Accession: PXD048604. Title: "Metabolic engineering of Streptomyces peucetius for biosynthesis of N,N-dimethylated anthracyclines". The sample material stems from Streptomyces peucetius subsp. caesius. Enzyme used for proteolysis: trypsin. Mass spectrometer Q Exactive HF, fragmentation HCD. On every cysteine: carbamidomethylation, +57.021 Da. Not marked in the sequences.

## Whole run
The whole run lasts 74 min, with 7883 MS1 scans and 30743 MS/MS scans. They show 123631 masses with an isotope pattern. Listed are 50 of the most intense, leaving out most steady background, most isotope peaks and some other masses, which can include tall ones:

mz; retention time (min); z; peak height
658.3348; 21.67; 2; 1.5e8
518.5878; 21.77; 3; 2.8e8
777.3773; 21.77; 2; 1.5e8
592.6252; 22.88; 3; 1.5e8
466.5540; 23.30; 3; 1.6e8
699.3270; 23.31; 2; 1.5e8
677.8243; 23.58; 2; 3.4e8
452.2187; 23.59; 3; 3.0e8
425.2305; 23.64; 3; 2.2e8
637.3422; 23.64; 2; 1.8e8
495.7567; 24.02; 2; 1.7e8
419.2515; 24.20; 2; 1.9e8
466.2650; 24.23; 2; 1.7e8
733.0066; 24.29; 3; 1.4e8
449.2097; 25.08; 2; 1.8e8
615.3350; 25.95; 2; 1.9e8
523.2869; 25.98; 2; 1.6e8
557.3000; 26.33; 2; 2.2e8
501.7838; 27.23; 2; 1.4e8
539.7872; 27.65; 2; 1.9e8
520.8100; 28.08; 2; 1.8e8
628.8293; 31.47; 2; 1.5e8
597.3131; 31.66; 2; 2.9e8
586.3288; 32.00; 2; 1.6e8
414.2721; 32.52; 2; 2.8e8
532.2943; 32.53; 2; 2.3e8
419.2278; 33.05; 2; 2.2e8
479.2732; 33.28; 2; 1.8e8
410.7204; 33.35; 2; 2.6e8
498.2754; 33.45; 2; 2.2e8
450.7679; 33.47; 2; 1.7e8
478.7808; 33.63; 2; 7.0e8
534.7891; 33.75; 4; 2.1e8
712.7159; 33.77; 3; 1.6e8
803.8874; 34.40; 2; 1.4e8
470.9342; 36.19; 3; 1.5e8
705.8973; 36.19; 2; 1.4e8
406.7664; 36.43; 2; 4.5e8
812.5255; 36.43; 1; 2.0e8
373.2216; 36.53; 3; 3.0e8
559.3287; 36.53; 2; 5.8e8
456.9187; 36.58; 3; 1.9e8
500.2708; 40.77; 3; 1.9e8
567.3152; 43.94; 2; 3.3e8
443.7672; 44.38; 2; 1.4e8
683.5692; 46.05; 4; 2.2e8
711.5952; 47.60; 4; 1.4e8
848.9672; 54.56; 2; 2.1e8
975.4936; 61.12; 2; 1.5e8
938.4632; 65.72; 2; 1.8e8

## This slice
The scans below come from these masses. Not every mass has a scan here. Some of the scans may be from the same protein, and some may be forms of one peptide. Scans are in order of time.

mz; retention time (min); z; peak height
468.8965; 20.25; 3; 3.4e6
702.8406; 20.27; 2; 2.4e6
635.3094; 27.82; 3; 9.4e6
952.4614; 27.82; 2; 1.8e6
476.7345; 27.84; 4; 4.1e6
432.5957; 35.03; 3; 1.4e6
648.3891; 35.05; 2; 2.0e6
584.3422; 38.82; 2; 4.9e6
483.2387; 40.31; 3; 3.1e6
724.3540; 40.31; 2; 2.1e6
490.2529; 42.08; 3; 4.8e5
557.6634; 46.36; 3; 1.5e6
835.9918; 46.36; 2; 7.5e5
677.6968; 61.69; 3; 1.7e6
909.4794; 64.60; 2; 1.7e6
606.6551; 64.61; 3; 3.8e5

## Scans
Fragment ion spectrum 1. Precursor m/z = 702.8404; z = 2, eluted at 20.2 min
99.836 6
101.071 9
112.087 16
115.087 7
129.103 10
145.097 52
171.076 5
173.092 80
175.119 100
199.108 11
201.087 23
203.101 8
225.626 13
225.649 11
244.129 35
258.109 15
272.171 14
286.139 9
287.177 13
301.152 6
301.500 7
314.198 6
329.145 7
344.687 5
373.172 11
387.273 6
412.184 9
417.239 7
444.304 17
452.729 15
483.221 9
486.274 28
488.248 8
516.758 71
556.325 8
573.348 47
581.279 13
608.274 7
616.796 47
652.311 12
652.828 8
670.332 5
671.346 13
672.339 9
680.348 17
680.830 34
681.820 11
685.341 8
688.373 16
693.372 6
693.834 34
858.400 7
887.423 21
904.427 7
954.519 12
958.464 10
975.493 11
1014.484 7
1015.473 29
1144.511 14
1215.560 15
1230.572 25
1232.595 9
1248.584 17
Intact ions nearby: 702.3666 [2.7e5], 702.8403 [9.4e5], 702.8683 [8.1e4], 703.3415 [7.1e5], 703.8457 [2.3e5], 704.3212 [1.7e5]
Peak labels: 175.12 is y1; 173.09 is b2; 516.76 is y9++; 145.10 is a2; 616.80 is y11++; 573.35 is y4; 244.13 is b3; 693.83 is parent-H2O++; 1015.47 is y9-NH3; 1230.57 is b12; 201.09 is AE internal; 887.42 is y7-NH3; 444.30 is y3; 112.09 is Imm-R-NH3; 688.37 is y5; 258.11 is AEG internal; 1215.56 is y11-NH3; 452.73 is y7++; 581.28 is y10++; 671.35 is y5-NH3; 652.31 is y12++; 975.49 is y8; 373.17 is b4; 958.46 is y8-NH3; 412.18 is b5-H2O; 1232.60 is y11; 483.22 is b6-H2O; 556.33 is y4-NH3; 488.25 is y8++; 329.15 is AAEG internal
Ranked matches:
1. TAAEGASEDELRR [very high, 99%]
From: Rne/Rng family ribonuclease (OGH68_11815, A0ABY6I5J3)

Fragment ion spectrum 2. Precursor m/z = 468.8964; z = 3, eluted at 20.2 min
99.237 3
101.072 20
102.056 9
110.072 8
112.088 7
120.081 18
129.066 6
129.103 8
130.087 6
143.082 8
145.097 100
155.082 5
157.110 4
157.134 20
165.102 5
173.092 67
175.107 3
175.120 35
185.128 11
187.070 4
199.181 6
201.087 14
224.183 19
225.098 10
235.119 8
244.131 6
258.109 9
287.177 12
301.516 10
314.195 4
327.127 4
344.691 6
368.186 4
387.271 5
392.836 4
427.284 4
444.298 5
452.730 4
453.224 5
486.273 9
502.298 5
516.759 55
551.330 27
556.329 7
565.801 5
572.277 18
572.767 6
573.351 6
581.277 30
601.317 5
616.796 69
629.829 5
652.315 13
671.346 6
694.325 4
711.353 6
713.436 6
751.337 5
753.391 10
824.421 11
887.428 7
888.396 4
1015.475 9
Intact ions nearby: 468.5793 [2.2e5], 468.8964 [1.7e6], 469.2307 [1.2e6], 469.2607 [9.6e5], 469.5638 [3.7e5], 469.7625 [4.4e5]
Same neutral mass as scan 1, at another charge and at about the same time. Recurring here: scan 1's y1, y3, y4, y7++, y9++, y10++, y11++ and y12++.
Peak labels: 145.10 is a2; 616.80 is y11++; 173.09 is b2; 516.76 is y9++; 175.12 is y1; 581.28 is y10++; 101.07 is GA-CO internal; 572.28 is y10-H2O++; 201.09 is AE internal; 652.32 is y12++; 287.18 is y4++; 102.06 is Imm-E; 1015.48 is y9-NH3; 258.11 is AEG internal; 143.08 is AA internal; 112.09 is Imm-R-NH3; 556.33 is y4-NH3; 887.43 is y7-NH3; 129.07 is GA internal; 573.35 is y4; 344.69 is y5++; 671.35 is y5-NH3; 572.77 is y10-NH3++; 244.13 is b3; 444.30 is y3; 155.08 is b2-H2O; 187.07 is EG internal; 452.73 is y7++; 427.28 is y3-NH3; 314.20 is y2-NH3; 157.11 is y1-H2O
Ranked matches:
1. TAAEGASEDELRR [very high, 99%]
From: Rne/Rng family ribonuclease (OGH68_11815, A0ABY6I5J3)

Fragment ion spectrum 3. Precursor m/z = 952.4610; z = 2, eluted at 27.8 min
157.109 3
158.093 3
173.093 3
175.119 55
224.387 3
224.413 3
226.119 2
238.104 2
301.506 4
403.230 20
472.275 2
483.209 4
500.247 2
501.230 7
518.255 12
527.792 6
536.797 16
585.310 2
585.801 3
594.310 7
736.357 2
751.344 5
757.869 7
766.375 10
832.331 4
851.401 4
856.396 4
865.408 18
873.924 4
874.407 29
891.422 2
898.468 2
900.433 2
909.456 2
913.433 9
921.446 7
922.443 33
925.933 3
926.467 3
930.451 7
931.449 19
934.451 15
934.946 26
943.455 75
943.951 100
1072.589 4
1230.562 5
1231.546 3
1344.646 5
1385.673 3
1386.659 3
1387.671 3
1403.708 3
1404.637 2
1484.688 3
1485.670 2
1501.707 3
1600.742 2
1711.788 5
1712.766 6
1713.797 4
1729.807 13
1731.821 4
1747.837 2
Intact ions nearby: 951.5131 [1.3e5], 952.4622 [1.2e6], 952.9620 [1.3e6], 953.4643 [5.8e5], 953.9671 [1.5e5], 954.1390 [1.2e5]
Relative to scan 2, the neutral mass is about 499.24 Da heavier. Recurring here: scan 2's b2 and y1. Moved by the same mass, divided by the ion's charge: scan 2's y4 to 1072.59 (y8 here), y4++ to 536.80 (y8++ here), y5++ to 594.31 (y9++ here), y9++ to 766.38 (y13++ here).
Peak labels: 943.95 is parent-NH3++; 943.46 is parent-H2O++; 175.12 is y1; 403.23 is y3; 865.41 is b16++; 536.80 is y8++; 1729.81 is b16; 518.26 is y4; 766.38 is y13++; 757.87 is y13-NH3++; 501.23 is b6; 594.31 is y9++; 1712.77 is b16-NH3; 527.79 is y8-H2O++; 751.34 is b14++; 1711.79 is b16-H2O; 1230.56 is b12; 1731.82 is y15; 1713.80 is y15-H2O; 1072.59 is y8; 856.40 is b16-H2O++; 832.33 is b9; 1387.67 is b13 isotope; 585.80 is y9-NH3++; 173.09 is b2; 158.09 is y1-NH3; 1501.71 is b14; 1484.69 is b14-NH3; 157.11 is y1-H2O; 1386.66 is b13; 1385.67 is y11-H2O; 1403.71 is y11; 226.12 is b3-H2O; 1600.74 is b15; 585.31 is y9-H2O++; 500.25 is y4-H2O
Ranked matches:
1. TAAEGASEDELRRDVER [very high, 99%]
From: Rne/Rng family ribonuclease (OGH68_11815, A0ABY6I5J3)

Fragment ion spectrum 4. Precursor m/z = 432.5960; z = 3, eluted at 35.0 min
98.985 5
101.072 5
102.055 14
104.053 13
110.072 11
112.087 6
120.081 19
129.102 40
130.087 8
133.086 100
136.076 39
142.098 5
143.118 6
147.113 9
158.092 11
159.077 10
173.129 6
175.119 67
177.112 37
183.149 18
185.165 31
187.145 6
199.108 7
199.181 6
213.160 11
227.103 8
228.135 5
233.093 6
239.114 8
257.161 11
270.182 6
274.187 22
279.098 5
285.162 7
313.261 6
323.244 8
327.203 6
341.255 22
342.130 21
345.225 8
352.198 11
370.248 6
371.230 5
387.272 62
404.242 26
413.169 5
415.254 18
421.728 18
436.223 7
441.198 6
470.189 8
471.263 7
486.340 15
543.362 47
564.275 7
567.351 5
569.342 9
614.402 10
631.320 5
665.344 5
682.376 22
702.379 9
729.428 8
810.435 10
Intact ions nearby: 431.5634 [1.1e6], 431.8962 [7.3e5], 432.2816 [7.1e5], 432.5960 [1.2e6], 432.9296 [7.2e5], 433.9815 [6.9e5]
Peak labels: 175.12 is y1; 387.27 is y3; 543.36 is y5; 341.26 is b3; 682.38 is b6; 274.19 is y2; 342.13 is PED internal; 486.34 is y4; 102.06 is Imm-E; 257.16 is y2-NH3; 158.09 is y1-NH3; 810.44 is b8; 614.40 is y6; 323.24 is b3-H2O; 470.19 is PEDAG internal; 729.43 is y7; 112.09 is Imm-R-NH3; 441.20 is VPED internal; 313.26 is a3; 270.18 is GVI internal; 370.25 is y3-NH3; 665.34 is b6-NH3; 413.17 is PEDA internal; 228.14 is AGV internal; 567.35 is b5
Ranked matches:
1. KIVPEDAGVIVR [very high, 99%]
From: Rne/Rng family ribonuclease (OGH68_11815, A0ABY6I5J3)

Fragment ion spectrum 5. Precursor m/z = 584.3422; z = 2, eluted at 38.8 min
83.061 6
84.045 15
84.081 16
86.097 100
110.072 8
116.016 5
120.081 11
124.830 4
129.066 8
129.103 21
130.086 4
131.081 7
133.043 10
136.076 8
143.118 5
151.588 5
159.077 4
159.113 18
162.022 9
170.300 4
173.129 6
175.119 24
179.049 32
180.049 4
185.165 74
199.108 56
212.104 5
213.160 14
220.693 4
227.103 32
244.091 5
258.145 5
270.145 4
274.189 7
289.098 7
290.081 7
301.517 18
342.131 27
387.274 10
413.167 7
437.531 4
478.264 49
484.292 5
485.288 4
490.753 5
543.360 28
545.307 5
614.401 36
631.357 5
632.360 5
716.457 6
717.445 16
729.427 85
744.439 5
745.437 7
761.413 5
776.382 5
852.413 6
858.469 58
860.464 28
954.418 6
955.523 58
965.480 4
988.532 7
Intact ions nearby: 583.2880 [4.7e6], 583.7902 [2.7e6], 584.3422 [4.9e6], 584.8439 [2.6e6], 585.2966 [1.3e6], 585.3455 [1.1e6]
Against scan 4, this peptide measures about 128.10 Da lighter. Shared peaks include that scan's y1, y2, y3, y5, y6 and y7. Shifted by that mass: that scan's b3 to 213.16 (b2 here).
Peak labels: 86.10 is Imm-L/I; 729.43 is y7; 185.17 is a2; 858.47 is y8; 955.52 is y9; 199.11 is PE-CO internal; 478.26 is y9++; 614.40 is y6; 227.10 is PE internal; 543.36 is y5; 342.13 is PED internal; 175.12 is y1; 84.05 is Imm-E-H2O; 213.16 is b2; 387.27 is y3; 129.07 is AG internal; 413.17 is PEDA internal; 274.19 is y2; 244.09 is DAG internal
Ranked matches:
1. IVPEDAGVIVR [very high, 99%]
From: Rne/Rng family ribonuclease (OGH68_11815, A0ABY6I5J3)

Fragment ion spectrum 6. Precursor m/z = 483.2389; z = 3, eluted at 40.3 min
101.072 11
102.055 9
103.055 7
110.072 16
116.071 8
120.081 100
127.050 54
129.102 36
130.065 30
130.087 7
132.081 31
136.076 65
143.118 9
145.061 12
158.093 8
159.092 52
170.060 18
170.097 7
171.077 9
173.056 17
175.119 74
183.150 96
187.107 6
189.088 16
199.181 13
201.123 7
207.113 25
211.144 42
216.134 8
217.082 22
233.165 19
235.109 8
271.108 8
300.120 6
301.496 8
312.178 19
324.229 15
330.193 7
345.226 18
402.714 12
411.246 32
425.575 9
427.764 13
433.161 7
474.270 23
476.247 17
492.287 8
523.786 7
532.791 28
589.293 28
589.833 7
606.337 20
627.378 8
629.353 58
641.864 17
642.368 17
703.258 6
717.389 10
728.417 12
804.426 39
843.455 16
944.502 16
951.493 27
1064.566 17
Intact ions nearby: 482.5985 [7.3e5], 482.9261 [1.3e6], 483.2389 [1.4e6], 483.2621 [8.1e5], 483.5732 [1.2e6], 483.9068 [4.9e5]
Peak labels: 120.08 is Imm-F; 175.12 is y1; 629.35 is y5; 159.09 is Imm-W; 411.25 is y3; 312.18 is y2; 944.50 is y8; 110.07 is Imm-H; 843.46 is y7; 728.42 is y6; 102.06 is Imm-E; 158.09 is y1-NH3; 433.16 is SETD internal
Ranked matches:
1. WTSETDVFAVHR [very high, 99%]
From: Rne/Rng family ribonuclease (OGH68_11815, A0ABY6I5J3)

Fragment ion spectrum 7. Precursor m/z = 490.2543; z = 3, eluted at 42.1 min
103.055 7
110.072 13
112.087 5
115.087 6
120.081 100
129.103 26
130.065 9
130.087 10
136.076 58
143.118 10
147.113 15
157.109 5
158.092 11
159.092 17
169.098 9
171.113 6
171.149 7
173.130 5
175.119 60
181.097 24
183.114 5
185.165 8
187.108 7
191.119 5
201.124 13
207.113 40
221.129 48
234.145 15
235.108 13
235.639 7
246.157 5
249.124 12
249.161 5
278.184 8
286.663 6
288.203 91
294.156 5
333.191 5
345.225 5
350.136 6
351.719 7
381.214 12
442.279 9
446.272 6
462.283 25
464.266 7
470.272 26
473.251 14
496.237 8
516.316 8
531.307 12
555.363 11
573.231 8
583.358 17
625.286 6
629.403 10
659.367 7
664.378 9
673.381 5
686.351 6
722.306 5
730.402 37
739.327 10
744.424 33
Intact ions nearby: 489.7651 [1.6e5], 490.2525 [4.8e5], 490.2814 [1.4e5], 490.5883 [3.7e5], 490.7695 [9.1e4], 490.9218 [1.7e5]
Peak labels: 120.08 is Imm-F; 470.27 is b4; 129.10 is y1-H2O; 583.36 is b5; 234.15 is y2; 147.11 is y1; 381.21 is y3; 555.36 is a5; 130.09 is y1-NH3; 739.33 is y6; 442.28 is a4; 496.24 is y4; 235.64 is b4++; 171.15 is a2; 350.14 is DFS internal; 625.29 is y5; 112.09 is Imm-R-NH3; 722.31 is y6-NH3
Ranked matches:
1. VVRDIFNEDFSK [very high, 99%]
From: Rne/Rng family ribonuclease (OGH68_11815, A0ABY6I5J3)

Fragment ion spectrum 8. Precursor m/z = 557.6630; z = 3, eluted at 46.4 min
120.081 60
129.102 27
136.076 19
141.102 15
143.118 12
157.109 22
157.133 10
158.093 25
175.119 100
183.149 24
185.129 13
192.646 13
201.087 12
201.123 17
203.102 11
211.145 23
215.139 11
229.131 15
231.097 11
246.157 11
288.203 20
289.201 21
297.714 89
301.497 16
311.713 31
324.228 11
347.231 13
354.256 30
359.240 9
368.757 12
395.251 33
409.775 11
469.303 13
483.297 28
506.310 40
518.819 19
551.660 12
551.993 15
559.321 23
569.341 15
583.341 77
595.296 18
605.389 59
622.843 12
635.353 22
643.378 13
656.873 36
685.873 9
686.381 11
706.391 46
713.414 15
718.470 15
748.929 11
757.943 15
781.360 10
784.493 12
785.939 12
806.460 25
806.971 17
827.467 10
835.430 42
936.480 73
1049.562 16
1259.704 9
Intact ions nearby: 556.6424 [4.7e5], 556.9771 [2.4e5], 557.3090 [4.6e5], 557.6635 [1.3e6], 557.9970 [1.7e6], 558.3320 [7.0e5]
Peak labels: 175.12 is y1; 583.34 is b10++; 936.48 is y8; 120.08 is Imm-F; 605.39 is b5-NH3; 706.39 is y6; 835.43 is y7; 506.31 is y4; 656.87 is b11++; 395.25 is b3-NH3; 311.71 is b5++; 483.30 is b8++; 158.09 is y1-NH3; 183.15 is PI-CO internal; 211.15 is PI internal; 157.11 is b2++; 635.35 is y5; 518.82 is b9++; 1049.56 is y9; 229.13 is y2-NH3; 718.47 is b6-NH3; 551.99 is parent-NH3+++; 757.94 is y13++; 713.41 is b12++; 185.13 is LA internal; 551.66 is parent-H2O+++; 201.09 is EA internal; 246.16 is y2; 409.78 is b7-H2O++; 203.10 is TE-CO internal; 748.93 is b13++; 324.23 is PII internal; 215.14 is IT internal; 231.10 is TE internal; 157.13 is LA-CO internal; 1259.70 is y11; 359.24 is y3
Ranked matches:
1. RRVPIITEAEFLAR [very high, 99%]
From: Rne/Rng family ribonuclease (OGH68_11815, A0ABY6I5J3)

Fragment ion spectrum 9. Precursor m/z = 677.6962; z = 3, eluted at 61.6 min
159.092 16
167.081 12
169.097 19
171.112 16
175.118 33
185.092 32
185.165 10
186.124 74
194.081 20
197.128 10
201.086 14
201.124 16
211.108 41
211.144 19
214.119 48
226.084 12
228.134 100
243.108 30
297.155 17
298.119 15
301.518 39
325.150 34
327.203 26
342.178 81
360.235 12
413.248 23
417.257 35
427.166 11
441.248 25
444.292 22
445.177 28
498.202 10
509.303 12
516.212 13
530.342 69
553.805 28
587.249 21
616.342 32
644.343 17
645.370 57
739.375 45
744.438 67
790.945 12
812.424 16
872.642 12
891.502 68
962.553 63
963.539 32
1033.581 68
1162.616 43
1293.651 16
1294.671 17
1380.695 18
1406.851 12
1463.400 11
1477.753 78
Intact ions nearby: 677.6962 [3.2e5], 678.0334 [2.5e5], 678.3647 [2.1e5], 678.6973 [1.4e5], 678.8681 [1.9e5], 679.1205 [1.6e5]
Peak labels: 228.13 is b2; 342.18 is b3; 1477.75 is y14; 186.12 is GK internal; 530.34 is y5; 891.50 is y8; 1033.58 is y10; 744.44 is y7; 962.55 is y9; 645.37 is y6; 214.12 is NV internal; 739.38 is y14++; 1162.62 is y11; 211.11 is b2-NH3; 417.26 is y4; 325.15 is b3-NH3; 175.12 is y1; 185.09 is PS internal; 243.11 is QN internal; 445.18 is PSME internal; 327.20 is NVL internal; 441.25 is b4; 413.25 is a4; 587.25 is PSMEAA internal; 211.14 is LP internal; 1380.70 is y13; 1293.65 is y12; 171.11 is IG internal; 201.09 is EA internal; 516.21 is PSMEA internal; 167.08 is PS-H2O internal; 360.24 is y3
Ranked matches:
1. VQNVLPSMEAAFVDIGKGR [very high, 99%]
From: Rne/Rng family ribonuclease (OGH68_11815, A0ABY6I5J3)

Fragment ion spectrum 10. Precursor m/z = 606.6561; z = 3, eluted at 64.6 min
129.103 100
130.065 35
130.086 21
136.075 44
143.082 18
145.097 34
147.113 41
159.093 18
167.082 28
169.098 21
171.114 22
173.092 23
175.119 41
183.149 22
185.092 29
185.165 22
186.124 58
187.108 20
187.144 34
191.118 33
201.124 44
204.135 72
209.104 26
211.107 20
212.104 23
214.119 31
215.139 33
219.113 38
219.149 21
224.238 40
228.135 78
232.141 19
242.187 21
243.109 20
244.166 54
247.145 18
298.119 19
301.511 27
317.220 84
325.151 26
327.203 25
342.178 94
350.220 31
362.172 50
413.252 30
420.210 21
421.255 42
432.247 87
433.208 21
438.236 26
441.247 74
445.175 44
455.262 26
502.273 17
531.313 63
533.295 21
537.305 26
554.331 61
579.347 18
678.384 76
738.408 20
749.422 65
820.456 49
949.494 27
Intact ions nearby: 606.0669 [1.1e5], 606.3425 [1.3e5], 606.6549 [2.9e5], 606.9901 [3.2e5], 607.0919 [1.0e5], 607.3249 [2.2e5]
Against scan 9, the neutral mass is about 213.12 Da lighter. Shared peaks include scan 9's b2, b3 and b4. Moved by the same mass: that scan's y3 to 147.11 (y1 here), y4 to 204.14 (y2 here), y5 to 317.22 (y3 here), y6 to 432.25 (y4 here), y7 to 531.31 (y5 here).
Peak labels: 129.10 is y1-H2O; 342.18 is b3; 432.25 is y4; 317.22 is y3; 228.14 is b2; 678.38 is y6; 441.25 is b4; 204.14 is y2; 749.42 is y7; 531.31 is y5; 554.33 is b5; 186.12 is y2-H2O; 362.17 is FVD internal; 820.46 is y8; 445.18 is PSME internal; 147.11 is y1; 219.11 is AF internal; 191.12 is AF-CO internal; 214.12 is NV internal; 413.25 is a4; 185.09 is PS internal; 167.08 is PS-H2O internal; 949.49 is y9; 537.31 is b5-NH3; 325.15 is b3-NH3; 455.26 is QNVL internal; 327.20 is NVL internal; 171.11 is IG internal; 433.21 is AFVD internal; 219.15 is FV-CO internal; 130.09 is y1-NH3; 243.11 is QN internal; 187.11 is y2-NH3; 738.41 is b7; 211.11 is b2-NH3; 143.08 is AA internal; 247.15 is FV internal
Ranked matches:
1. VQNVLPSMEAAFVDIGK [very high, 99%]
From: Rne/Rng family ribonuclease (OGH68_11815, A0ABY6I5J3)

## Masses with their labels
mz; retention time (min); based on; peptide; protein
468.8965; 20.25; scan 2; TAAEGASEDELRR; Rne/Rng family ribonuclease (A0ABY6I5J3)
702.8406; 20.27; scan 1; TAAEGASEDELRR; Rne/Rng family ribonuclease (A0ABY6I5J3)
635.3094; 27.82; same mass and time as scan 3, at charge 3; TAAEGASEDELRRDVER; Rne/Rng family ribonuclease (A0ABY6I5J3)
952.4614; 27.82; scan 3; TAAEGASEDELRRDVER; Rne/Rng family ribonuclease (A0ABY6I5J3)
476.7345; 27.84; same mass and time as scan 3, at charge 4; TAAEGASEDELRRDVER; Rne/Rng family ribonuclease (A0ABY6I5J3)
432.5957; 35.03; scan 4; KIVPEDAGVIVR; Rne/Rng family ribonuclease (A0ABY6I5J3)
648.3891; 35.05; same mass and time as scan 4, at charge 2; KIVPEDAGVIVR; Rne/Rng family ribonuclease (A0ABY6I5J3)
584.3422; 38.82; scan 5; IVPEDAGVIVR; Rne/Rng family ribonuclease (A0ABY6I5J3)
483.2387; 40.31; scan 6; WTSETDVFAVHR; Rne/Rng family ribonuclease (A0ABY6I5J3)
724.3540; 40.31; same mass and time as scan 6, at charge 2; WTSETDVFAVHR; Rne/Rng family ribonuclease (A0ABY6I5J3)
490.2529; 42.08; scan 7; VVRDIFNEDFSK; Rne/Rng family ribonuclease (A0ABY6I5J3)
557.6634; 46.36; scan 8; RRVPIITEAEFLAR; Rne/Rng family ribonuclease (A0ABY6I5J3)
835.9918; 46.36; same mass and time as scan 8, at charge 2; RRVPIITEAEFLAR; Rne/Rng family ribonuclease (A0ABY6I5J3)
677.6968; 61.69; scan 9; VQNVLPSMEAAFVDIGKGR; Rne/Rng family ribonuclease (A0ABY6I5J3)
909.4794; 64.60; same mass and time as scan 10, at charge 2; VQNVLPSMEAAFVDIGK; Rne/Rng family ribonuclease (A0ABY6I5J3)
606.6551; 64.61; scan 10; VQNVLPSMEAAFVDIGK; Rne/Rng family ribonuclease (A0ABY6I5J3)

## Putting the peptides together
- Scans 1, 2, 3, 4, 5, 6, 7, 8, 9 and 10: 9 peptides of Rne/Rng family ribonuclease (OGH68_11815, A0ABY6I5J3). These scans cover residues 648-661, 710-728, 817-845, 876-887 and 917-928 of its 1395 residues.